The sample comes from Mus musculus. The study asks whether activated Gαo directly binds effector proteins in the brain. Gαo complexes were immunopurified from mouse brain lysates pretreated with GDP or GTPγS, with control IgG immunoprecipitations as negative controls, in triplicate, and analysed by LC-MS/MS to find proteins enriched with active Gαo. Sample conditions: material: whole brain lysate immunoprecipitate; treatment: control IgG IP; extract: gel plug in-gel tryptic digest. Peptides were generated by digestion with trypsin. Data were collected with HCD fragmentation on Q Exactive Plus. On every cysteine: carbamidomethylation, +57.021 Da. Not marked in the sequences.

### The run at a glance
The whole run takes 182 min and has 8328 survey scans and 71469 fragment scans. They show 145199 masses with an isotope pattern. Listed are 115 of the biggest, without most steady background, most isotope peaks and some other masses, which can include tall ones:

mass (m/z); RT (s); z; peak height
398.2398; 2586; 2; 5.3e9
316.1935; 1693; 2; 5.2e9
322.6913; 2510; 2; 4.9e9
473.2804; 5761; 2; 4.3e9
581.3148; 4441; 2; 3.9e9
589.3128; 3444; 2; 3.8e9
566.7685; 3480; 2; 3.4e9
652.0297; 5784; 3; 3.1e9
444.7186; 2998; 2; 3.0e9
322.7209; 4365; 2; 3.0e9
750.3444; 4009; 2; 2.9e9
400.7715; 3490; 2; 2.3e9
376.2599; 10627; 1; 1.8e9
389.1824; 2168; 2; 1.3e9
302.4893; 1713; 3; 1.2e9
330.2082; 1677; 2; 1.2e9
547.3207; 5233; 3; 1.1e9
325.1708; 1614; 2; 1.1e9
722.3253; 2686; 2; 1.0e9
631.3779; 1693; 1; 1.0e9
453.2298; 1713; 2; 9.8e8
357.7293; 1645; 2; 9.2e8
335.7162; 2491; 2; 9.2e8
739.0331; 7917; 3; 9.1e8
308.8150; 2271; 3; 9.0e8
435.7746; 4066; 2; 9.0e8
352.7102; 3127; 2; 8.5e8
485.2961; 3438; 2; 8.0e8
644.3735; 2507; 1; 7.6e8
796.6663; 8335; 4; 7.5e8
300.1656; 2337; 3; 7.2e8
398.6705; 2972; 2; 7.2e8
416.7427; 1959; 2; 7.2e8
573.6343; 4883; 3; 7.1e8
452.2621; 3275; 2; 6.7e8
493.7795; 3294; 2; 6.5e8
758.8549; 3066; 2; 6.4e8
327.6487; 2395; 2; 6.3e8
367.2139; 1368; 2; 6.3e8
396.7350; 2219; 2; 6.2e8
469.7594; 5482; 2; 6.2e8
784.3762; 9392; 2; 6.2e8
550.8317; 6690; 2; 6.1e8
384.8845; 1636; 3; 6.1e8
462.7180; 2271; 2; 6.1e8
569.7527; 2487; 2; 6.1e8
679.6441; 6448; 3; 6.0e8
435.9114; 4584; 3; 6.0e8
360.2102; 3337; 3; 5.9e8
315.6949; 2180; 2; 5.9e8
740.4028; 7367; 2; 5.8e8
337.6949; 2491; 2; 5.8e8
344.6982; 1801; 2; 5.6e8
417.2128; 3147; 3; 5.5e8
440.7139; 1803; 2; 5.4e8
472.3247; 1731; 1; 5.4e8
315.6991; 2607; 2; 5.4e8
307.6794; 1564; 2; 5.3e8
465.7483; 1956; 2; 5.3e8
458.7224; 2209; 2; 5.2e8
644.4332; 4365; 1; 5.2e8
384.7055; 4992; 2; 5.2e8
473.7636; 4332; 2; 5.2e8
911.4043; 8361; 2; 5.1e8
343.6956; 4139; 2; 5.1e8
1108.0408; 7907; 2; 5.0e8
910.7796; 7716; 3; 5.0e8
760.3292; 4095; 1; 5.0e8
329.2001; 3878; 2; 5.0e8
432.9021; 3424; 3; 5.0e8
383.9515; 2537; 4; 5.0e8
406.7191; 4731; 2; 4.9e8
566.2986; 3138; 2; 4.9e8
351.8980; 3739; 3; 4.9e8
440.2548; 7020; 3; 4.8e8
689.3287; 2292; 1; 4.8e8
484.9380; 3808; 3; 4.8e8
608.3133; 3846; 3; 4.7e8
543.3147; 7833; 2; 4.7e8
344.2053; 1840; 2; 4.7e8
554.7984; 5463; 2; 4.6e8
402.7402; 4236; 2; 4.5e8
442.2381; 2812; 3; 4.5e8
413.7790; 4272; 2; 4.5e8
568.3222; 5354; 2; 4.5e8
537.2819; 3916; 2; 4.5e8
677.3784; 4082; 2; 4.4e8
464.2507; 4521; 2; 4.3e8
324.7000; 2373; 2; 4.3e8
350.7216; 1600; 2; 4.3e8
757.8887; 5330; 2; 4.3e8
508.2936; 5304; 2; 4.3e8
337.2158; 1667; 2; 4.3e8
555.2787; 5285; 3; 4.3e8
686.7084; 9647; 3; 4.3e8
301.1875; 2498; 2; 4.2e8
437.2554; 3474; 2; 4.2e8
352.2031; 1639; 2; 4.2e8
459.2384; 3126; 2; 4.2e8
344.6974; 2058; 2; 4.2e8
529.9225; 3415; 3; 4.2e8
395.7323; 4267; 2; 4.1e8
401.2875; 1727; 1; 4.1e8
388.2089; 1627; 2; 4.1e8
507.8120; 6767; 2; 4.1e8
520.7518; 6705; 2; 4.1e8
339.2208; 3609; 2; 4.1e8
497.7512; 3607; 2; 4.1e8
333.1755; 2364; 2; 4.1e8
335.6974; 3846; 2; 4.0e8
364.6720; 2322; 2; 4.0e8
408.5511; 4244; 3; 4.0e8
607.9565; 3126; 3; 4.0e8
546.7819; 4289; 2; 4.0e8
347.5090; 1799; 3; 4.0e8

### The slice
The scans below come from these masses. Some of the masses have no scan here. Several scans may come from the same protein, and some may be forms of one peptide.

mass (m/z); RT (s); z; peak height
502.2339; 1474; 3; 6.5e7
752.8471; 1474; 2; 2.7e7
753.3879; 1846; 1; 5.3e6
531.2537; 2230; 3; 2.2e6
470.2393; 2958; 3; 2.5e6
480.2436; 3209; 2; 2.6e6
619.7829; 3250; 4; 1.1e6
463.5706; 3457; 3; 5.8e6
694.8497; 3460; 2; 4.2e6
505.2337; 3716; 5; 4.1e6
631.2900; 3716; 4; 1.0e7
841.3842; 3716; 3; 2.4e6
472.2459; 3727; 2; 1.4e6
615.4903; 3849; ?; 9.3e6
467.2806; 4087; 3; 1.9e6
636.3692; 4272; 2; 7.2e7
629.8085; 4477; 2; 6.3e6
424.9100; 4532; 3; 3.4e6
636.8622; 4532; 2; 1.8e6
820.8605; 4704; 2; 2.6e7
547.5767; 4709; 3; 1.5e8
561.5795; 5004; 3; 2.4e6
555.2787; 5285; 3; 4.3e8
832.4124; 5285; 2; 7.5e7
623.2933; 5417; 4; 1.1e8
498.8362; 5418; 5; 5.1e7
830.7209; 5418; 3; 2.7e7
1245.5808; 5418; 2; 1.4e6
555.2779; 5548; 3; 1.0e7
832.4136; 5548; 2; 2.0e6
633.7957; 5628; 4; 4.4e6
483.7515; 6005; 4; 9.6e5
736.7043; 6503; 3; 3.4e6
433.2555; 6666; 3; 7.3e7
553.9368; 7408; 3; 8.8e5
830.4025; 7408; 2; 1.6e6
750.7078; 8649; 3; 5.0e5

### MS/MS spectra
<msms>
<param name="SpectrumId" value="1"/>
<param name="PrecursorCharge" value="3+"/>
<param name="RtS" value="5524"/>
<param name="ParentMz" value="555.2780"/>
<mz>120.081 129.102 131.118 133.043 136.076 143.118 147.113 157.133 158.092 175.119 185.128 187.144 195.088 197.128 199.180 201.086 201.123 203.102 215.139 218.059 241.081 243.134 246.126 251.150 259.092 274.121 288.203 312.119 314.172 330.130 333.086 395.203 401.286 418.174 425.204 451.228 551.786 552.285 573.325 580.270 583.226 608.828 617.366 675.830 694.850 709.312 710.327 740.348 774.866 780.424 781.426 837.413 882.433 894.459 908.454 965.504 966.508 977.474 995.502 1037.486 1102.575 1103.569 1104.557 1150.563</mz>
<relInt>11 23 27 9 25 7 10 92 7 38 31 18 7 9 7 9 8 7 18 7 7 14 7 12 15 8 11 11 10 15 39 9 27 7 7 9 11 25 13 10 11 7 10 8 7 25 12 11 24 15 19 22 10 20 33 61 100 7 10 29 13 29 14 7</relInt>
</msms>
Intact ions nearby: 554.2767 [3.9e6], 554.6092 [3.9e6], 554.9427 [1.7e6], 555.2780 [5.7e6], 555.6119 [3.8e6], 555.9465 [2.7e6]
Fragment matches: 120.081 (immonium F), 157.133 (a2), 158.092 (y1-NH3), 175.119 (y1), 185.128 (b2), 312.119 (internal EEA-H2O), 314.172 (b3), 330.130 (internal EEA), 425.204 (b4-H2O), 451.228 (y3), 580.270 (y4), 675.830 (y11(2+)), 709.312 (y5), 740.348 (y12(2+)), 837.413 (y6), 908.454 (y7), 1037.486 (y8), 1150.563 (y9)
Rank 1: ALEEALEAKEEFER - 0.99
Source protein: Myosin-10 (Myh10, Q61879)

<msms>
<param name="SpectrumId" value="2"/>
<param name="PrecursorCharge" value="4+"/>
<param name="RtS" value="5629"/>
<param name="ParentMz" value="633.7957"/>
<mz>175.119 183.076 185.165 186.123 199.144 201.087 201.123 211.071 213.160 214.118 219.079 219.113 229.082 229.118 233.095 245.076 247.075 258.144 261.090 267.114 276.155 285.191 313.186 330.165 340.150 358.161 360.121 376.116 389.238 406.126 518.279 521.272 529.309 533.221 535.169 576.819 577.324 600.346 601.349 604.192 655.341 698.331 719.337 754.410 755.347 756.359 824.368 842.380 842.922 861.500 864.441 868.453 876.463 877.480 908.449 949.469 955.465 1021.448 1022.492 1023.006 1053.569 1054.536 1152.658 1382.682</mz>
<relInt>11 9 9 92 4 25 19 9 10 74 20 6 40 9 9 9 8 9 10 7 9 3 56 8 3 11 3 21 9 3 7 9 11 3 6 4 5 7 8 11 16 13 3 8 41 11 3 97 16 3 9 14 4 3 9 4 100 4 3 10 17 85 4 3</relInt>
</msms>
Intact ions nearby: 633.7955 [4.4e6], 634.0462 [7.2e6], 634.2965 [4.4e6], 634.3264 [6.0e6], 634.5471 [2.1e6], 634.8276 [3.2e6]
Fragment matches: 201.087 (a2), 211.071 (b2-H2O), 229.082 (b2), 258.144 (y2-H2O), 276.155 (y2), 285.191 (internal VGK), 340.150 (internal EDL-H2O), 358.161 (internal EDL), 360.121 (b3), 376.116 (internal DME), 389.238 (y3), 518.279 (y4), 576.819 (y10(2+)), 604.192 (b5), 655.341 (y5), 754.410 (y6), 842.922 (y15(2+)), 868.453 (y7), 908.449 (y16(2+)), 1022.492 (y18(2+)), 1053.569 (y9), 1382.682 (y12)
Rank 1: (+42.01)-ADMEDLMSSKDDVGKNVHELEK - 0.70
Source protein: Myosin-10 (Myh10, Q61879), if the peptide is right

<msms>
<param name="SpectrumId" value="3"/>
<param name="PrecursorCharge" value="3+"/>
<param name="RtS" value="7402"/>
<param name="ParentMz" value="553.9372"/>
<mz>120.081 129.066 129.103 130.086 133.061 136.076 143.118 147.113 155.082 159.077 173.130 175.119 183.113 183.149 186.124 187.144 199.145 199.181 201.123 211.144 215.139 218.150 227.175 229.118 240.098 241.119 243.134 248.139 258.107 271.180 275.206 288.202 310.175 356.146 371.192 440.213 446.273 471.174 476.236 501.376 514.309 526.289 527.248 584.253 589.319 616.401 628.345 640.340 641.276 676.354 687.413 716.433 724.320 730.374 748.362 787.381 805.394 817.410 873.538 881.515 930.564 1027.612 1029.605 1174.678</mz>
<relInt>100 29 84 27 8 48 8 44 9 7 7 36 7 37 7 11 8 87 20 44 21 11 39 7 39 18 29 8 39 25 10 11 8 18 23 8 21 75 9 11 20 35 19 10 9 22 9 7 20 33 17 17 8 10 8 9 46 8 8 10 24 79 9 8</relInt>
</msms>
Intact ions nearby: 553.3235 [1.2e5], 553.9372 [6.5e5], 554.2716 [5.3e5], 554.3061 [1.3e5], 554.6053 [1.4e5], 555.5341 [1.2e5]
Fragment matches: 129.103 (y1-H2O), 130.086 (y1-NH3), 147.113 (y1), 201.123 (y2-NH3), 218.150 (y2), 241.119 (b2), 356.146 (b3), 471.174 (b4), 476.236 (y4), 584.253 (b5), 589.319 (y5), 641.276 (b6), 676.354 (y6), 724.320 (b7-H2O), 787.381 (y7-H2O), 805.394 (y7)
Rank 1: (+26.02)-VDDDLGTIESLEEAK - 0.90
Source protein: Myosin-10 (Myh10, Q61879)

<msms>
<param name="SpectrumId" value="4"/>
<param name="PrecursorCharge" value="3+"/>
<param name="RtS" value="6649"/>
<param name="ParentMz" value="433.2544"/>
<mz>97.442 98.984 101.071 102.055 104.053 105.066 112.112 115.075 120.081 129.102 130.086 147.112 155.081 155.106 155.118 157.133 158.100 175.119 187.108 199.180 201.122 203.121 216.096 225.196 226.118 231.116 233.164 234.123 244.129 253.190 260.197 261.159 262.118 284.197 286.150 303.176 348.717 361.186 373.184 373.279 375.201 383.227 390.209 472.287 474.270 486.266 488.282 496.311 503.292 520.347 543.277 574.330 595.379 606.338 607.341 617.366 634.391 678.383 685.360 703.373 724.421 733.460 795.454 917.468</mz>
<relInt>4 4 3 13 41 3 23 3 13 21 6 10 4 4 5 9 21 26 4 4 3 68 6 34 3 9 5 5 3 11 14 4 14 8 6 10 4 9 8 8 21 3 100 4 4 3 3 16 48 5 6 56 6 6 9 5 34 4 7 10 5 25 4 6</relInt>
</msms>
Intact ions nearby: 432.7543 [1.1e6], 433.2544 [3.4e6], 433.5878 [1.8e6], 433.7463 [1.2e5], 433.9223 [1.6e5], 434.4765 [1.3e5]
Fragment matches: 101.071 (immonium Q), 102.055 (immonium E), 112.112 (a1), 175.119 (y1), 201.122 (internal LS), 216.096 (internal SQ), 225.196 (a2), 244.129 (internal KD), 253.190 (b2), 286.150 (y2-NH3), 303.176 (y2), 373.184 (y3-NH3), 390.209 (y3), 486.266 (y4-NH3), 496.311 (b4), 503.292 (y4), 574.330 (y5), 595.379 (b5), 685.360 (y6-H2O), 703.373 (y6), 724.421 (b6), 795.454 (b7), 917.468 (y8)
Rank 1: (+26.02)-LLKDVEALSQR - 0.85
Source protein: Myosin-10 (Myh10, Q61879)

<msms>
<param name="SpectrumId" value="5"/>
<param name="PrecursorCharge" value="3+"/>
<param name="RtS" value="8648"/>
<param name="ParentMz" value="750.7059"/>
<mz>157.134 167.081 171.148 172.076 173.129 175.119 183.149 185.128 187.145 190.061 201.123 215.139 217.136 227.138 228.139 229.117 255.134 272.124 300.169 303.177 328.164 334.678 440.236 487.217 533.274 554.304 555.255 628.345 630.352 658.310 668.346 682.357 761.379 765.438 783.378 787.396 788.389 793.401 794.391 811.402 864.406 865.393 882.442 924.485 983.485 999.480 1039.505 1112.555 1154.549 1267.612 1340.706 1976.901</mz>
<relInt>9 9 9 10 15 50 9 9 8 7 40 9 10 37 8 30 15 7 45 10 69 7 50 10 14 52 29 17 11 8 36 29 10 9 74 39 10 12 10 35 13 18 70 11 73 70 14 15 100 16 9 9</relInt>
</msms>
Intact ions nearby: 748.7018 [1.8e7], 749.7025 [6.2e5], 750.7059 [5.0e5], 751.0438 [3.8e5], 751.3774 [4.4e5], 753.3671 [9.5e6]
Fragment matches: 173.129 (internal TV-CO), 175.119 (y1), 187.145 (internal LT-CO), 201.123 (internal TV), 215.139 (internal LT), 229.117 (internal LD), 303.177 (y2), 334.678 (y5(2+)), 440.236 (y3), 554.304 (b4), 555.255 (y4), 668.346 (y5), 682.357 (b5), 783.378 (y6), 793.401 (b6-H2O), 794.391 (b6-NH3), 811.402 (b6), 882.442 (y7), 924.485 (b7), 983.485 (y8), 1039.505 (b8), 1154.549 (b9), 1267.612 (b10)
Rank 1: (+42.01)-NRLQQELDDLTVDLDHQR - 0.70
Source protein: Myosin-10 (Myh10, Q61879), if the peptide is right

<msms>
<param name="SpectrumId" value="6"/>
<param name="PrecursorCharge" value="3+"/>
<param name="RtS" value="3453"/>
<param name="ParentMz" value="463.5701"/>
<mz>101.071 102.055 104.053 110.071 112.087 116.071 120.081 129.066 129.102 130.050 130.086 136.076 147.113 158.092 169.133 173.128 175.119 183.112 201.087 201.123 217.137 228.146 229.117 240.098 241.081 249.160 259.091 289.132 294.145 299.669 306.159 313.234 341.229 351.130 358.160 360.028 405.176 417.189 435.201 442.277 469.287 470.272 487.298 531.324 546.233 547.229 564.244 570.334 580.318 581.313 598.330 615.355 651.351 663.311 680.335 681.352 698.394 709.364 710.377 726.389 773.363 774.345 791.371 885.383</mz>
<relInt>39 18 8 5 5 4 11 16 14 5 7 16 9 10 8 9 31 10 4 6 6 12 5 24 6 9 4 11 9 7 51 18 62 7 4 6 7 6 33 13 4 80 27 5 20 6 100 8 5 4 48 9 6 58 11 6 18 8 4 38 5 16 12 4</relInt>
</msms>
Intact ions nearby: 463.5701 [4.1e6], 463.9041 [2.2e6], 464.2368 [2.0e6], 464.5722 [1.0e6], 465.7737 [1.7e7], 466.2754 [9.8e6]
Fragment matches: 101.071 (immonium Q), 102.055 (immonium E), 104.053 (immonium M), 112.087 (immonium R-NH3), 158.092 (y1-NH3), 175.119 (y1), 201.123 (internal VE-CO), 228.146 (b2), 229.117 (internal VE), 241.081 (internal EE-H2O), 259.091 (internal EE), 289.132 (y2-NH3), 299.669 (b5(2+)), 306.159 (y2), 313.234 (a3), 341.229 (b3), 358.160 (internal VEE), 417.189 (y3-H2O), 435.201 (y3), 442.277 (a4), 470.272 (b4), 546.233 (y4-H2O), 564.244 (y4), 570.334 (a5), 580.318 (b5-H2O), 598.330 (b5), 663.311 (y5), 698.394 (a6), 709.364 (b6-NH3), 726.389 (b6), 773.363 (y6-H2O), 774.345 (y6-NH3), 791.371 (y6)
Rank 1: RALEQQVEEMR - 0.99
Source protein: Myosin-10 (Myh10, Q61879)

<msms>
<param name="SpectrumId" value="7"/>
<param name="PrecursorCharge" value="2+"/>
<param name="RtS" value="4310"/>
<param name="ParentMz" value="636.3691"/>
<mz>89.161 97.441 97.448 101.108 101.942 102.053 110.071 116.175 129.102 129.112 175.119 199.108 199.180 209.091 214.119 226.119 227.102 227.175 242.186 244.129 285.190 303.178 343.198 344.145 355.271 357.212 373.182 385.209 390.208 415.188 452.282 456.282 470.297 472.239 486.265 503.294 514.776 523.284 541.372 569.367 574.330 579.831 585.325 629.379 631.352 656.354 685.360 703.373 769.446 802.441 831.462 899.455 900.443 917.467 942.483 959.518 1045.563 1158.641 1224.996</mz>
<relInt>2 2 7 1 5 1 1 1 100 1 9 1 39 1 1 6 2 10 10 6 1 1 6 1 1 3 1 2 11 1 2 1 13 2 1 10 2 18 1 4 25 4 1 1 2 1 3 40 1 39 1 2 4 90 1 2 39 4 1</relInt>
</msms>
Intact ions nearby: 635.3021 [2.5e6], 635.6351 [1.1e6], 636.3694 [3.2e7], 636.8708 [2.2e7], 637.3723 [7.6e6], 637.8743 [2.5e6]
Compared with scan 4, this peptide measures about 26.02 Da lighter. The peaks in common include that scan's y1, y2, y3, y4, y5, y6 and y8. Moved by the same mass: that scan's b2 to 227.175, b4 to 470.297, b5 to 569.367, b7 to 769.446.
Fragment matches: 101.108 (immonium K), 129.112 (immonium R), 175.119 (y1), 199.180 (a2), 227.175 (b2), 242.186 (internal LK), 244.129 (internal KD), 303.178 (y2), 343.198 (internal KDV), 344.145 (internal DVE), 355.271 (b3), 357.212 (internal LKD), 373.182 (y3-NH3), 390.208 (y3), 452.282 (b4-H2O), 456.282 (internal LKDV), 470.297 (b4), 472.239 (internal KDVE), 486.265 (y4-NH3), 503.294 (y4), 514.776 (y9-NH3(2+)), 523.284 (y9(2+)), 541.372 (a5), 569.367 (b5), 574.330 (y5), 579.831 (y10(2+)), 685.360 (y6-H2O), 703.373 (y6), 769.446 (b7), 802.441 (y7), 899.455 (y8-H2O), 900.443 (y8-NH3), 917.467 (y8), 1045.563 (y9), 1158.641 (y10)
Rank 1: LLKDVEALSQR - 0.99
Source protein: Myosin-10 (Myh10, Q61879)

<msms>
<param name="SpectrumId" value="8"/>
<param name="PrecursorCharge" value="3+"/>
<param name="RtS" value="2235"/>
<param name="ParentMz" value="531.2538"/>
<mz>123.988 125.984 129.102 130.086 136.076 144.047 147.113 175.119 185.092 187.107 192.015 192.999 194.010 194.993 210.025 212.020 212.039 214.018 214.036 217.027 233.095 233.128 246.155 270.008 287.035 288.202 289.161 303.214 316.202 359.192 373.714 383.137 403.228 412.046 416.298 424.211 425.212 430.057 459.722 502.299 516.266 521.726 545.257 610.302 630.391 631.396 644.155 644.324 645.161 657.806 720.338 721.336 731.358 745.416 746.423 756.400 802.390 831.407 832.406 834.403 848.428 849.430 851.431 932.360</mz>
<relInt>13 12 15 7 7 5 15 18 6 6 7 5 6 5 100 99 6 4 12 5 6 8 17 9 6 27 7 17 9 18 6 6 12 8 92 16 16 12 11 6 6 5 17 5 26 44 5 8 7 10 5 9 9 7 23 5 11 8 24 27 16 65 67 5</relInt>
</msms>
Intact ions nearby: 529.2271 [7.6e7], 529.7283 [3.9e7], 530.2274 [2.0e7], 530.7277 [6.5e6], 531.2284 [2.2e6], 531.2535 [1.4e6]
Fragment matches: none
Rank 1: no reliable match

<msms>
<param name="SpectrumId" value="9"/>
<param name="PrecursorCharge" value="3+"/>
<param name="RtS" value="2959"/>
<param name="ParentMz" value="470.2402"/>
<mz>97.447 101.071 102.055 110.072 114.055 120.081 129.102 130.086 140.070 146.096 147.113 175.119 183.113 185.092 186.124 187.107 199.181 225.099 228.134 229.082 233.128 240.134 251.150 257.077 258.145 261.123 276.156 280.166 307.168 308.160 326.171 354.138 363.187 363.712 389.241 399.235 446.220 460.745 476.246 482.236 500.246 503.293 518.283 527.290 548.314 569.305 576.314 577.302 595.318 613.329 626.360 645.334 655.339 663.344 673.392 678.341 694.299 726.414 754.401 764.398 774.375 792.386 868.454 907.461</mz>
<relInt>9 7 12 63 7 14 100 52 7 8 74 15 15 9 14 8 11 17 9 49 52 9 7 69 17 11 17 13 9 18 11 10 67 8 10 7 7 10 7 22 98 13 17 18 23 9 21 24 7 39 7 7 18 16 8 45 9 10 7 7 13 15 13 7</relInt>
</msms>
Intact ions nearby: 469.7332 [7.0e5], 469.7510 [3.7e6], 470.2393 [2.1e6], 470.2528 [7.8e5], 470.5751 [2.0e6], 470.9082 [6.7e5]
Fragment matches: 102.055 (immonium E), 110.072 (immonium H), 114.055 (a1), 129.102 (y1-H2O), 130.086 (y1-NH3), 147.113 (y1), 229.082 (a2), 257.077 (b2), 258.145 (y2-H2O), 276.156 (y2), 389.241 (y3), 399.235 (internal VGKN), 446.220 (b8(2+)), 518.283 (y4), 527.290 (y9(2+)), 655.339 (y5), 868.454 (y7)
Rank 1: (+26.02)-DDVGKNVHELEK - 0.85
Source protein: Myosin-10 (Myh10, Q61879) (or a close relative)

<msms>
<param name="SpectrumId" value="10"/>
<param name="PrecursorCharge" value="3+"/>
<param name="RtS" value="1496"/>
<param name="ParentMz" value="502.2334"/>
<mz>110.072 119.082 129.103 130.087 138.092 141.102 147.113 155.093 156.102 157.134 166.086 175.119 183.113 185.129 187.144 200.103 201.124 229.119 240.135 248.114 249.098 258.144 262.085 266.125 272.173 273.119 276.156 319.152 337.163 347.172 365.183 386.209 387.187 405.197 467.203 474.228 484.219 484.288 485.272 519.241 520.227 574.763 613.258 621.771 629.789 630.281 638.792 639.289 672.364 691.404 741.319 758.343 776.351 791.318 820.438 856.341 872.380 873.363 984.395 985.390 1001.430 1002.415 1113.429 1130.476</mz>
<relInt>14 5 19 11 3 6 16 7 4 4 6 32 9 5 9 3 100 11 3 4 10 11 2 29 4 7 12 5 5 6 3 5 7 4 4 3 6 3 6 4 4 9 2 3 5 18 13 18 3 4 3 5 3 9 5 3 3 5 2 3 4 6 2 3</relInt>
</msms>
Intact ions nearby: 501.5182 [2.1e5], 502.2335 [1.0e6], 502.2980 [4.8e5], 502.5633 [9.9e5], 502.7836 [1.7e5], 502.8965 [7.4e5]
Fragment matches: 129.103 (y1-H2O), 130.087 (y1-NH3), 147.113 (y1), 201.124 (a2), 229.119 (b2), 258.144 (y2-H2O), 276.156 (y2), 365.183 (b6(2+)), 387.187 (y3-H2O), 405.197 (y3), 519.241 (y4), 574.763 (y9(2+)), 629.789 (y10-H2O(2+)), 638.792 (y10(2+)), 639.289 (y10(2+)+i), 873.363 (y7-H2O)
Rank 1: DLQTRDEQNEEK - 0.99
Source protein: Myosin-10 (Myh10, Q61879)

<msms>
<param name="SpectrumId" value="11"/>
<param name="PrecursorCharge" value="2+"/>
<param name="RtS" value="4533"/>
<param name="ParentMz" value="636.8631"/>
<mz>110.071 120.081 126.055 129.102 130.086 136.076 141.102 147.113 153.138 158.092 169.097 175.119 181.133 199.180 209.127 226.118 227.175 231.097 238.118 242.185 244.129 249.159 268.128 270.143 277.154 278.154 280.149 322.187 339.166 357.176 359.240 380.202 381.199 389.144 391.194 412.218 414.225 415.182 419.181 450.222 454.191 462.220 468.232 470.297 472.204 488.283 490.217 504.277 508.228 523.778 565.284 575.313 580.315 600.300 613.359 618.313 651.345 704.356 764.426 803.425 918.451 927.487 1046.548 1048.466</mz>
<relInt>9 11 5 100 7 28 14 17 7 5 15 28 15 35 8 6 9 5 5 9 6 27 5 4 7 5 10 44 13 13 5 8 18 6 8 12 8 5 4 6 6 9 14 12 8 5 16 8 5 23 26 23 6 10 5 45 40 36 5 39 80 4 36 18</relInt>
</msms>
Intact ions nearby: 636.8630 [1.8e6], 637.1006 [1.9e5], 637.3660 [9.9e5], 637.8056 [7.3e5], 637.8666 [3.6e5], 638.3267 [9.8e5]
Compared with scan 7, the neutral mass is about 0.99 Da heavier. Shared peaks include that scan's b2, b4 and y1. Shifted by that mass: scan 7's y3 to 391.194, y4 to 504.277, y5 to 575.313, y6 to 704.356, y7 to 803.425.
Fragment matches: 158.092 (y1-NH3), 175.119 (y1), 199.180 (a2), 227.175 (b2), 391.194 (y3), 415.182 (internal DVEA), 470.297 (b4), 504.277 (y4), 523.778 (y9(2+)), 575.313 (y5), 580.315 (y10(2+)), 704.356 (y6), 803.425 (y7), 918.451 (y8), 1046.548 (y9)
Rank 1: LLKDVEALSQ(+0.98)R - 0.98
Source protein: Myosin-10 (Myh10, Q61879)

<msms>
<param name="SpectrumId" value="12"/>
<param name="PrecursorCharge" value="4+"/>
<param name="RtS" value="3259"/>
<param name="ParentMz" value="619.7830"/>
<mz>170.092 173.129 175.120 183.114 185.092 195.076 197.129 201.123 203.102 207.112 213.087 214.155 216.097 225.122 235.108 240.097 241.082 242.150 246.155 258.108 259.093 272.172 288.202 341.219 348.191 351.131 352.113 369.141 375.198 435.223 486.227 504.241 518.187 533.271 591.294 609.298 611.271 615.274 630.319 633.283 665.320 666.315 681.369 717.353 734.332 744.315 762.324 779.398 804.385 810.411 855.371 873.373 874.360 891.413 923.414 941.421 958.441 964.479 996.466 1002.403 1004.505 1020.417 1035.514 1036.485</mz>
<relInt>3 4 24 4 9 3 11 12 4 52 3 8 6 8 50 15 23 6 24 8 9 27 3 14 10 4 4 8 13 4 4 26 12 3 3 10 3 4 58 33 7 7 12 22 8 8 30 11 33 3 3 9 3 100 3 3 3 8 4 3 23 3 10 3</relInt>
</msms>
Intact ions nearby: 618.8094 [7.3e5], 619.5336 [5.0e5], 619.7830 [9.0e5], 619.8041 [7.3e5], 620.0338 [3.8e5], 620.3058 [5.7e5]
Fragment matches: 175.120 (y1), 214.155 (a2), 225.122 (b2-NH3), 242.150 (b2), 246.155 (y2), 375.198 (y3), 486.227 (y4-H2O), 504.241 (y4), 591.294 (b10-H2O(2+)), 611.271 (b5-H2O), 615.274 (p-NH3(4+)), 633.283 (y5), 744.315 (y6-H2O), 762.324 (y6), 941.421 (b8-NH3), 958.441 (b8), 1002.403 (y8-NH3)
Rank 1: QLEEEKNSLQEQQEEEEEAR via the M+1 peak - 0.75 or QLEEEKN(+0.98)SLQEQQEEEEEAR - 0.10
Source protein: Myosin-10 (Myh10, Q61879), if the peptide is right

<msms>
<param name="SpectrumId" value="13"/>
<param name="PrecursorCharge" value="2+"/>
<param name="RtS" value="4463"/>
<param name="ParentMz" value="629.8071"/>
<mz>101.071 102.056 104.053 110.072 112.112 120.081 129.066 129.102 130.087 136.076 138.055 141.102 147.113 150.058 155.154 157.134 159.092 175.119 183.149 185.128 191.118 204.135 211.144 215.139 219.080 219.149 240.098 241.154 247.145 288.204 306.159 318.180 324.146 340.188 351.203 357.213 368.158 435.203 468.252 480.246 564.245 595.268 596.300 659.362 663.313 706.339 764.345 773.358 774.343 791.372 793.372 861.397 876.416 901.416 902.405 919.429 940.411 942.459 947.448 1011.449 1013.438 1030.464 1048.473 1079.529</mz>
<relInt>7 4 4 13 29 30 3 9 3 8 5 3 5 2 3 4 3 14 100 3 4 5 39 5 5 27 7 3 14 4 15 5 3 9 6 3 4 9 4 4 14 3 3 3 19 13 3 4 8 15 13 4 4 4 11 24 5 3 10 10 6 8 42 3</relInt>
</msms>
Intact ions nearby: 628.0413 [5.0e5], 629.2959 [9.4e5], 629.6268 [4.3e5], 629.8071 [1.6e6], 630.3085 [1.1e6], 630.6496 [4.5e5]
Against scan 6, this peptide measures about 130.09 Da lighter. Shared peaks include scan 6's y1, y2, y3, y4, y5 and y6. Shifted by that mass: scan 6's b3 to 211.144 (b2 here), b4 to 340.188 (b3 here), b6 to 596.300 (b5 here).
Fragment matches: 101.071 (immonium Q), 102.056 (immonium E), 104.053 (immonium M), 175.119 (y1), 183.149 (a2), 211.144 (b2), 306.159 (y2), 340.188 (b3), 435.203 (y3), 564.245 (y4), 596.300 (b5), 663.313 (y5), 773.358 (y6-H2O), 774.343 (y6-NH3), 791.372 (y6), 901.416 (y7-H2O), 902.405 (y7-NH3), 919.429 (y7), 1030.464 (y8-H2O), 1048.473 (y8)
Rank 1: (+26.02)-ALEQQVEEMR - 0.75
Source protein: Myosin-10 (Myh10, Q61879), if the peptide is right

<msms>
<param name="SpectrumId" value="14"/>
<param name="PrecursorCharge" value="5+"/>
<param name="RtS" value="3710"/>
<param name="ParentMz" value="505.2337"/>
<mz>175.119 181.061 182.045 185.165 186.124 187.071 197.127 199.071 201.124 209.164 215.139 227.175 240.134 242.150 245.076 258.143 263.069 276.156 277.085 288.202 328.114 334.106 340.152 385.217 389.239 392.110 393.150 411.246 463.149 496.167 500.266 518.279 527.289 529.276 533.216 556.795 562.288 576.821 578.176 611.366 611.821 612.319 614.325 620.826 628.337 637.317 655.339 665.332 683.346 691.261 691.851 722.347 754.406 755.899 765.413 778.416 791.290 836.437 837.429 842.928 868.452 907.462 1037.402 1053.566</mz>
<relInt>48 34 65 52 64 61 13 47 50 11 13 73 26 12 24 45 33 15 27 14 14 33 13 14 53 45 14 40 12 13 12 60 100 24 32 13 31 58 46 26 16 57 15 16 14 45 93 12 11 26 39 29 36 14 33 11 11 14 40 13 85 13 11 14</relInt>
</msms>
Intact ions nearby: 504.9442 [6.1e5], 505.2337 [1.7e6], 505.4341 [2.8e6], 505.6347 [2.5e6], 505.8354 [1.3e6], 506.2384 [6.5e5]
Against scan 9, this peptide measures about 1113.43 Da heavier. The peaks in common include that scan's y2, y3, y4, y5, y7 and y9(2+).
Fragment matches: 186.124 (internal GK), 187.071 (b2), 245.076 (internal ED), 258.143 (y2-H2O), 263.069 (internal DM(+15.99)), 276.156 (y2), 277.085 (internal M(+15.99)E), 334.106 (b3), 389.239 (y3), 392.110 (internal DM(+15.99)E), 463.149 (b4), 500.266 (y4-H2O), 518.279 (y4), 527.289 (y9(2+)), 562.288 (y15(3+)), 576.821 (y10(2+)), 578.176 (b5), 655.339 (y5), 691.261 (b6), 691.851 (y12(2+)), 754.406 (y6), 755.899 (y13(2+)), 842.928 (y15(2+)), 868.452 (y7), 1053.566 (y9)
Rank 1: ADM(+15.99)EDLM(+15.99)SSKDDVGKNVHELEK - 0.99
Source protein: Myosin-10 (Myh10, Q61879)

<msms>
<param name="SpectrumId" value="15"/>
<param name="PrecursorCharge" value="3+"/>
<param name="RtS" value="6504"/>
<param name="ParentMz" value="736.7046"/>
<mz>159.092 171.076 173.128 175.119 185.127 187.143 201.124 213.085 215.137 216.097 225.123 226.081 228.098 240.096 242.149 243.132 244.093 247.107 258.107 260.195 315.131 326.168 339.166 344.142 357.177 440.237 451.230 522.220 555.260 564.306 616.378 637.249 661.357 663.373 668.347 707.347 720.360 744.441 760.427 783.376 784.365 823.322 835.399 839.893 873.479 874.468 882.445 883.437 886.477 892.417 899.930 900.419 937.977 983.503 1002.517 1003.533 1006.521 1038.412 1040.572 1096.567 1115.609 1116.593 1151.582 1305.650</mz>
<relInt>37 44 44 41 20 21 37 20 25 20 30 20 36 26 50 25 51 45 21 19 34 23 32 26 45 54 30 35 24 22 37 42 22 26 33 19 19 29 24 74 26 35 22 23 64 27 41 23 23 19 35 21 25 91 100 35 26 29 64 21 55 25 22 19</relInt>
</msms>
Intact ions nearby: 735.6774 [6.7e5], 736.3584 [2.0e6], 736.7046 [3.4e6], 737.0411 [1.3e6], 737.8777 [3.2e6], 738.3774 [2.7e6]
Fragment matches: 175.119 (y1), 326.168 (y5-NH3(2+)), 440.237 (y3), 555.260 (y4), 668.347 (y5), 720.360 (y12(2+)), 783.376 (y6), 882.445 (y7), 1096.567 (y9)
Rank 1: NRLQQELDDLTVDLDHQR - 0.99
Source protein: Myosin-10 (Myh10, Q61879)

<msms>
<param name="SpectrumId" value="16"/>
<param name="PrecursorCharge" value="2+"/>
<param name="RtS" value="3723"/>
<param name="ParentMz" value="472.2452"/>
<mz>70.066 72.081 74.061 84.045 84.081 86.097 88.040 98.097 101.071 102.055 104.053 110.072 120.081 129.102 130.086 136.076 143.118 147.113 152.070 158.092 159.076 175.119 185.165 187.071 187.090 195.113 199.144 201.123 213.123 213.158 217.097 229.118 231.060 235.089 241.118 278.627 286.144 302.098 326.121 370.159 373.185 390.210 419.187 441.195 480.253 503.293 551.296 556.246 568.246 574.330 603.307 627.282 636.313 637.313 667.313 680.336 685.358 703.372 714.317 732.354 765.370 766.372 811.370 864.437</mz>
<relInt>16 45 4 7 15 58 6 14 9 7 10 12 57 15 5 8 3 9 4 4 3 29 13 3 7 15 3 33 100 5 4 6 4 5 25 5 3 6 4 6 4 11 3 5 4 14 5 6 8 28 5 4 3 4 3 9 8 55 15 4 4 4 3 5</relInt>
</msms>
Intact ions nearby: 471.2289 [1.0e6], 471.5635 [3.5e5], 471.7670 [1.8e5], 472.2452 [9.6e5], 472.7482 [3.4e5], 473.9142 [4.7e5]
Relative to scan 4, the neutral mass is about 354.27 Da lighter. Shared peaks include that scan's y1, y3, y4, y5 and y6. Shifted by that mass: that scan's b5 to 241.118 (b2 here), b6 to 370.159 (b3 here), b7 to 441.195 (b4 here).
Fragment matches: 72.081 (immonium V), 84.045 (immonium E-H2O), 86.097 (immonium L/I), 88.040 (immonium D), 101.071 (immonium Q), 102.055 (immonium E), 158.092 (y1-NH3), 175.119 (y1), 201.123 (internal LS), 213.123 (a2), 229.118 (internal VE), 241.118 (b2), 370.159 (b3), 373.185 (y3-NH3), 390.210 (y3), 441.195 (b4), 503.293 (y4), 574.330 (y5), 685.358 (y6-H2O), 703.372 (y6)
Rank 1: (+26.02)-DVEALSQR - 0.85
Source protein: Myosin-10 (Myh10, Q61879)

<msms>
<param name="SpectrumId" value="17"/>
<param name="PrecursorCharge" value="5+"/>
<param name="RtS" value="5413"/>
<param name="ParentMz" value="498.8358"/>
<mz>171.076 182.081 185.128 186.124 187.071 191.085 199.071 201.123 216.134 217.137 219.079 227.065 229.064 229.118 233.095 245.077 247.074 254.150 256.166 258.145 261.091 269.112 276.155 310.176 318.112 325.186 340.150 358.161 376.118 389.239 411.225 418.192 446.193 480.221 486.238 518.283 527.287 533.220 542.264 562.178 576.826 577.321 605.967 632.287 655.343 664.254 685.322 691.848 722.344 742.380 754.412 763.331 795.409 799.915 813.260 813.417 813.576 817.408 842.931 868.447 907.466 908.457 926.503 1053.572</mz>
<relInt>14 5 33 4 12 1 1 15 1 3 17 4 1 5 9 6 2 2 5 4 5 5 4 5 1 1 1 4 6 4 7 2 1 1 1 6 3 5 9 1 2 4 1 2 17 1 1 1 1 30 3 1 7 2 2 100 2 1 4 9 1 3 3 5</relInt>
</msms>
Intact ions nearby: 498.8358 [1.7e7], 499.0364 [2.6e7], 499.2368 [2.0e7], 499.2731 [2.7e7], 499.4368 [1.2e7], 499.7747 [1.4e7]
Relative to scan 14, the neutral mass is about 31.99 Da lighter. The peaks in common include that scan's y5, y6, y7, y9, y9(2+), y10(2+), y12(2+) and y15(2+).
Fragment matches: 187.071 (b2), 258.145 (y2-H2O), 276.155 (y2), 318.112 (b3), 389.239 (y3), 518.283 (y4), 527.287 (y9(2+)), 562.178 (b5), 576.826 (y10(2+)), 605.967 (y16(3+)), 655.343 (y5), 691.848 (y12(2+)), 754.412 (y6), 842.931 (y15(2+)), 868.447 (y7), 908.457 (y16(2+)), 1053.572 (y9)
Rank 1: ADMEDLMSSKDDVGKNVHELEK - 0.99
Source protein: Myosin-10 (Myh10, Q61879)

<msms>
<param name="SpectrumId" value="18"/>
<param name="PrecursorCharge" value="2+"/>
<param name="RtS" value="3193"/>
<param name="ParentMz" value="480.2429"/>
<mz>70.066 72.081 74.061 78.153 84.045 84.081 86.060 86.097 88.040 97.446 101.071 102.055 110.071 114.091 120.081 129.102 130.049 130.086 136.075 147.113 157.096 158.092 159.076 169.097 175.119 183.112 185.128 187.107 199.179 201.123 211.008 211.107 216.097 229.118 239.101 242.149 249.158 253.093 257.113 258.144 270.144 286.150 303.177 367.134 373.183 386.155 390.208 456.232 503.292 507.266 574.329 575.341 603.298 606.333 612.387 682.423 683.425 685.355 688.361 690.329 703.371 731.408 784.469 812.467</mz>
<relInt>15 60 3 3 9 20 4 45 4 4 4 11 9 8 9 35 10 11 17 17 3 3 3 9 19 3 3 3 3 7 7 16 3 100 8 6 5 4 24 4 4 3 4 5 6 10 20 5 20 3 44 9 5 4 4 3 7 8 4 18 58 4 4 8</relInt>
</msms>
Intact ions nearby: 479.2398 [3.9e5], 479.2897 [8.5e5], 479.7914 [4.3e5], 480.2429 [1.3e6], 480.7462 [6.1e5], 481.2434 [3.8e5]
Against scan 16, the neutral mass is about 16.00 Da heavier. The peaks in common include scan 16's y1, y3, y4, y5 and y6. Moved by the same mass: that scan's b2 to 257.113, b3 to 386.155.
Fragment matches: 72.081 (immonium V), 84.045 (immonium E-H2O), 86.097 (immonium L/I), 88.040 (immonium D), 101.071 (immonium Q), 102.055 (immonium E), 130.049 (a1), 158.092 (y1-NH3), 175.119 (y1), 183.112 (internal LS-H2O), 185.128 (internal AL), 201.123 (internal LS), 216.097 (internal SQ), 229.118 (a2), 239.101 (b2-H2O), 257.113 (b2), 286.150 (y2-NH3), 303.177 (y2), 373.183 (y3-NH3), 386.155 (b3), 390.208 (y3), 503.292 (y4), 574.329 (y5), 685.355 (y6-H2O), 703.371 (y6)
Rank 1: (+42.01)-DVEALSQR - 0.70
Source protein: Myosin-10 (Myh10, Q61879), if the peptide is right

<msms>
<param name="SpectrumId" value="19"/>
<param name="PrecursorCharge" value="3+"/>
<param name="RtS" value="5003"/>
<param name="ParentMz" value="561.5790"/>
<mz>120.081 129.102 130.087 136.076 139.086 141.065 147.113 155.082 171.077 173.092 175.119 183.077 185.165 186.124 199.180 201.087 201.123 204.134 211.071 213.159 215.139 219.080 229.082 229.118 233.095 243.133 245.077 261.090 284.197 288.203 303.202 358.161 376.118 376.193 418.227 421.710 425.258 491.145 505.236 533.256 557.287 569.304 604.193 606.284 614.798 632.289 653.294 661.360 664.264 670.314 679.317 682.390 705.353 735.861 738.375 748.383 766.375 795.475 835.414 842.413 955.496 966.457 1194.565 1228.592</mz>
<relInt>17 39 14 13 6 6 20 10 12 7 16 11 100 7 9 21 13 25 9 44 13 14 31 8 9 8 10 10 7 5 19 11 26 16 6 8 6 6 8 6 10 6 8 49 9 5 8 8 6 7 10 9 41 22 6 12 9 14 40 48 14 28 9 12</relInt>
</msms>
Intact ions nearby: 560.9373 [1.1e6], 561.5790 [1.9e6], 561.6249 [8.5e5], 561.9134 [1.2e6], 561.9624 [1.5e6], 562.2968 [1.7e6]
Fragment matches: 129.102 (y1-H2O), 130.087 (y1-NH3), 147.113 (y1), 186.124 (y2-H2O), 201.087 (a2), 204.134 (y2), 211.071 (b2-H2O), 229.082 (b2), 303.202 (y3), 358.161 (internal EDL), 376.118 (internal DME), 418.227 (y4), 491.145 (internal DMED), 533.256 (y5), 604.193 (b5), 748.383 (y7), 835.414 (y8), 966.457 (y9), 1194.565 (y11)
Rank 1: (+42.01)-ADMEDLMSSKDDVGK - 0.85
Source protein: Myosin-10 (Myh10, Q61879)

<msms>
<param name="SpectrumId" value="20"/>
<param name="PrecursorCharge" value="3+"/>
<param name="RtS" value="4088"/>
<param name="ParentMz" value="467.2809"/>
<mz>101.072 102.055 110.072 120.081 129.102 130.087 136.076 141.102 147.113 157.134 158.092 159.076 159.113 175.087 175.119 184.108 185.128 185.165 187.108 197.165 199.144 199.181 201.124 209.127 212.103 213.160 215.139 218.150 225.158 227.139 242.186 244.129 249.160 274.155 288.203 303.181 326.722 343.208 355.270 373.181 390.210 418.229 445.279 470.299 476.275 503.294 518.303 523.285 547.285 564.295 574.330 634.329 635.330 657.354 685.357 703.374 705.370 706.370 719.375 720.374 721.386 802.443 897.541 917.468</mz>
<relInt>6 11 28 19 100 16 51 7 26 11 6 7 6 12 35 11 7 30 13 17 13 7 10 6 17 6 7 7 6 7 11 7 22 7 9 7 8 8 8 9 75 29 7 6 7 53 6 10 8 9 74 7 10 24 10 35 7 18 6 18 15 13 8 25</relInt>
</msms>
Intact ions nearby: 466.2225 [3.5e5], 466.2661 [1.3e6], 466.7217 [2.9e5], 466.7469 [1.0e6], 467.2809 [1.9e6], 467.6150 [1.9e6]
Against scan 7, this peptide measures about 128.10 Da heavier. Recurring here: that scan's y1, y3, y4, y5, y6, y7, y8 and y9(2+). Moved by the same mass: that scan's b2 to 355.270 (b3 here), b7 to 897.541 (b8 here).
Fragment matches: 101.072 (immonium Q), 102.055 (immonium E), 158.092 (y1-NH3), 175.119 (y1), 225.158 (b2-NH3), 242.186 (b2), 355.270 (b3), 373.181 (y3-NH3), 390.210 (y3), 470.299 (internal LLKD), 503.294 (y4), 523.285 (y9(2+)), 574.330 (y5), 685.357 (y6-H2O), 703.374 (y6), 802.443 (y7), 897.541 (b8), 917.468 (y8)
Rank 1: KLLKDVEALSQR - 0.99
Source protein: Myosin-10 (Myh10, Q61879)

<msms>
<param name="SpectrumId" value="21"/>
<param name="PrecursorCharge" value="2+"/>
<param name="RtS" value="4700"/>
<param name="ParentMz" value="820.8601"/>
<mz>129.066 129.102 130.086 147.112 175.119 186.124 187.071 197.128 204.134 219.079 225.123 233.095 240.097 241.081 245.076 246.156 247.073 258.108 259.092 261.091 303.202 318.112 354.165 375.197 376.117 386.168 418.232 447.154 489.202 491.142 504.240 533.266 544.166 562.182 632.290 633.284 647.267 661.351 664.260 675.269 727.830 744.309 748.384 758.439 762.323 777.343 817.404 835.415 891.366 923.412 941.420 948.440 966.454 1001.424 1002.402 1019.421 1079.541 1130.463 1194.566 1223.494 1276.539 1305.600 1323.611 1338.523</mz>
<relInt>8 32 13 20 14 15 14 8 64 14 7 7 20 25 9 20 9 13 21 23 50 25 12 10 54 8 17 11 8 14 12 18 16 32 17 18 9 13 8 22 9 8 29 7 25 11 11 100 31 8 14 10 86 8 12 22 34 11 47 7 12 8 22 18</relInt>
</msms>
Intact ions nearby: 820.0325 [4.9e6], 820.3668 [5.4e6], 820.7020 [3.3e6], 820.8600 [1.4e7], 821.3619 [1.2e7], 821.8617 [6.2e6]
Against scan 19, this peptide measures about 42.01 Da lighter. Recurring here: scan 19's y1, y2, y3, y4, y7, y8, y9 and y11. Moved by the same mass: that scan's b2 to 187.071, b5 to 562.182.
Fragment matches: 129.102 (y1-H2O), 130.086 (y1-NH3), 147.112 (y1), 186.124 (y2-H2O), 187.071 (b2), 204.134 (y2), 219.079 (internal MS), 233.095 (internal ME-CO), 245.076 (internal ED), 247.073 (internal DM), 261.091 (internal ME), 303.202 (y3), 318.112 (b3), 376.117 (internal DME), 418.232 (y4), 447.154 (b4), 489.202 (internal MEDL), 491.142 (internal DMED), 544.166 (b5-H2O), 562.182 (b5), 647.267 (a6), 661.351 (y6), 675.269 (b6), 727.830 (y13(2+)), 748.384 (y7), 817.404 (y8-H2O), 835.415 (y8), 948.440 (y9-H2O), 966.454 (y9), 1079.541 (y10), 1194.566 (y11), 1223.494 (b11), 1305.600 (y12-H2O), 1323.611 (y12), 1338.523 (b12)
Rank 1: ADMEDLMSSKDDVGK - 0.99
Source protein: Myosin-10 (Myh10, Q61879)

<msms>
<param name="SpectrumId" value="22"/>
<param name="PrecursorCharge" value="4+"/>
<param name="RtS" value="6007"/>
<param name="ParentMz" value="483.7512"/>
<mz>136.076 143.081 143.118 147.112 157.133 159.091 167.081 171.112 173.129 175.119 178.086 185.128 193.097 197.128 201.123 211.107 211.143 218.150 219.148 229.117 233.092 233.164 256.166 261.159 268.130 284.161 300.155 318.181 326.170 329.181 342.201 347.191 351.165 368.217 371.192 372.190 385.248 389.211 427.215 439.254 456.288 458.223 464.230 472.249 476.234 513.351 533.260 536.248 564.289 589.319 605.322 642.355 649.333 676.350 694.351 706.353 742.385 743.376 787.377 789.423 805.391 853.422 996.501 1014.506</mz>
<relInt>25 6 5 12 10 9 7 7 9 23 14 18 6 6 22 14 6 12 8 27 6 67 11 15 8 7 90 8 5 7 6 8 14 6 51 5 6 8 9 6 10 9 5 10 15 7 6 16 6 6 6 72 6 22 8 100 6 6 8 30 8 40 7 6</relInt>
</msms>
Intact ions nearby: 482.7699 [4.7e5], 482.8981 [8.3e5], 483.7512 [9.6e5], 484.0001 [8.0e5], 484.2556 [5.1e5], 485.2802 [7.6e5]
Compared with scan 3, the neutral mass is about 272.19 Da heavier. The peaks in common include scan 3's y1, y2, y4, y5, y6 and y7.
Fragment matches: 143.118 (a1), 147.112 (y1), 171.112 (b1), 201.123 (y2-NH3), 218.150 (y2), 329.181 (y3-H2O), 347.191 (y3), 458.223 (y4-H2O), 476.234 (y4), 589.319 (y5), 676.350 (y6), 787.377 (y7-H2O), 805.391 (y7), 996.501 (b9-H2O), 1014.506 (b9)
Rank 1: (+42.01)-KKVDDDLGTIESLEEAK - 0.85
Source protein: Myosin-10 (Myh10, Q61879)

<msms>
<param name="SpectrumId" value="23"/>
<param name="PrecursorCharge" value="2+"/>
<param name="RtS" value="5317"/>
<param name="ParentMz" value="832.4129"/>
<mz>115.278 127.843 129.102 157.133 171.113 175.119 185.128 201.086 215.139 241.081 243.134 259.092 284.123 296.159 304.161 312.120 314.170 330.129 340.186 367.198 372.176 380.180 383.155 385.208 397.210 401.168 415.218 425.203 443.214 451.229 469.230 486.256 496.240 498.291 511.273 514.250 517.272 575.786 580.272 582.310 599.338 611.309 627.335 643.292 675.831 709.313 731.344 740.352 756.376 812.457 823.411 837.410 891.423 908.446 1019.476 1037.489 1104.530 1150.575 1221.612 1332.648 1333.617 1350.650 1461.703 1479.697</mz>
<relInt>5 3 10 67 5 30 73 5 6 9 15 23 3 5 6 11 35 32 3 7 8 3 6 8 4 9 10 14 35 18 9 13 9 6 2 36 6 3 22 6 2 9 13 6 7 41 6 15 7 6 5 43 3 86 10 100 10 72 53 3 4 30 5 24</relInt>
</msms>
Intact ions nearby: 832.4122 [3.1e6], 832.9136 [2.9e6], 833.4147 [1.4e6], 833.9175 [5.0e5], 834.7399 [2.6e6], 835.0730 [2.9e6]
Same neutral mass as scan 1, at another charge, but 3 min earlier. The peaks in common include scan 1's y4, y5, y6, y7, y8, y9, y11(2+) and y12(2+).
Fragment matches: 157.133 (a2), 175.119 (y1), 185.128 (b2), 201.086 (internal EA), 215.139 (internal LE-CO), 241.081 (internal EE-H2O), 243.134 (internal LE), 259.092 (internal EE), 296.159 (b3-H2O), 304.161 (y2), 312.120 (internal EEA-H2O), 314.170 (b3), 330.129 (internal EEA), 372.176 (internal LEE), 385.208 (internal ALEA), 415.218 (a4), 425.203 (b4-H2O), 443.214 (b4), 451.229 (y3), 486.256 (a5), 496.240 (b5-H2O), 514.250 (b5), 575.786 (y9(2+)), 580.272 (y4), 599.338 (a6), 611.309 (y10(2+)), 627.335 (b6), 675.831 (y11(2+)), 709.313 (y5), 731.344 (y12-H2O(2+)), 740.352 (y12(2+)), 756.376 (b7), 823.411 (p-H2O(2+)), 837.410 (y6), 891.423 (y7-NH3), 908.446 (y7), 1019.476 (y8-H2O), 1037.489 (y8), 1150.575 (y9), 1221.612 (y10), 1332.648 (y11-H2O), 1333.617 (y11-NH3), 1350.650 (y11), 1479.697 (y12)
Rank 1: ALEEALEAKEEFER - 0.99
Source protein: Myosin-10 (Myh10, Q61879)

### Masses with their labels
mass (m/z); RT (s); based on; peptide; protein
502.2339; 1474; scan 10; DLQTRDEQNEEK; Myh10
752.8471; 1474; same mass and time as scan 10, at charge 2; DLQTRDEQNEEK; Myh10
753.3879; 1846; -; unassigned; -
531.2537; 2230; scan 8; unassigned; -
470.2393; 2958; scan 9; (+26.02)-DDVGKNVHELEK; Myh10 (or a close relative)
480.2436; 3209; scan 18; (+42.01)-DVEALSQR (uncertain); Myh10, if the peptide is right
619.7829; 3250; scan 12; QLEEEKNSLQEQQEEEEEAR via the M+1 peak (uncertain); Myh10, if the peptide is right
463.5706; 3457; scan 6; RALEQQVEEMR; Myh10
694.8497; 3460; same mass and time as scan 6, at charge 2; RALEQQVEEMR; Myh10
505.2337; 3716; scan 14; ADM(+15.99)EDLM(+15.99)SSKDDVGKNVHELEK; Myh10
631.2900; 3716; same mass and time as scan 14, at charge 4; ADM(+15.99)EDLM(+15.99)SSKDDVGKNVHELEK; Myh10
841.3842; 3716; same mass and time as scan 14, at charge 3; ADM(+15.99)EDLM(+15.99)SSKDDVGKNVHELEK; Myh10
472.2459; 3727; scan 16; (+26.02)-DVEALSQR; Myh10
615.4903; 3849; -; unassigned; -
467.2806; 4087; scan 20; KLLKDVEALSQR; Myh10
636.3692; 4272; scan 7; LLKDVEALSQR; Myh10
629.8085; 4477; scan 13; (+26.02)-ALEQQVEEMR (uncertain); Myh10, if the peptide is right
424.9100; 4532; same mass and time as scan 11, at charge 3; LLKDVEALSQ(+0.98)R; Myh10
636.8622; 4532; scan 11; LLKDVEALSQ(+0.98)R; Myh10
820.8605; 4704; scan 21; ADMEDLMSSKDDVGK; Myh10
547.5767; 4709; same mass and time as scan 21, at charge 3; ADMEDLMSSKDDVGK; Myh10
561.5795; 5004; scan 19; (+42.01)-ADMEDLMSSKDDVGK; Myh10
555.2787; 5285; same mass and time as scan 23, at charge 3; ALEEALEAKEEFER; Myh10
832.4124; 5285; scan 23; ALEEALEAKEEFER; Myh10
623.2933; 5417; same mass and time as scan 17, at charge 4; ADMEDLMSSKDDVGKNVHELEK; Myh10
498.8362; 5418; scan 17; ADMEDLMSSKDDVGKNVHELEK; Myh10
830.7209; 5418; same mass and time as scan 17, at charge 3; ADMEDLMSSKDDVGKNVHELEK; Myh10
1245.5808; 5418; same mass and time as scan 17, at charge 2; ADMEDLMSSKDDVGKNVHELEK; Myh10
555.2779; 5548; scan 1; ALEEALEAKEEFER; Myh10
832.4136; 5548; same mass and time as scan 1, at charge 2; ALEEALEAKEEFER; Myh10
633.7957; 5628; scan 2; (+42.01)-ADMEDLMSSKDDVGKNVHELEK (uncertain); Myh10, if the peptide is right
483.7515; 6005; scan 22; (+42.01)-KKVDDDLGTIESLEEAK; Myh10
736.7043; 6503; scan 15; NRLQQELDDLTVDLDHQR; Myh10
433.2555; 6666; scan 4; (+26.02)-LLKDVEALSQR; Myh10
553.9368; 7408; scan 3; (+26.02)-VDDDLGTIESLEEAK; Myh10
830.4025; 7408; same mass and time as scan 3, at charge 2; (+26.02)-VDDDLGTIESLEEAK; Myh10
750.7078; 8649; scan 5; (+42.01)-NRLQQELDDLTVDLDHQR (uncertain); Myh10, if the peptide is right

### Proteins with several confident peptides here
- Scans 1, 3, 4, 6, 7, 9, 10, 11, 14, 15, 16, 17, 19, 20, 21, 22 and 23: 12 peptides of Myosin-10 (Myh10, Q61879). These scans cover residues 1378-1394, 1396-1407, 1423-1440, 1491-1504, 1511-1532, 1535-1545 and 1579-1590 of its 1976 residues. 1 of the peptides could also come from a close relative. Scans 2, 5, 12, 13 and 18 may belong here too.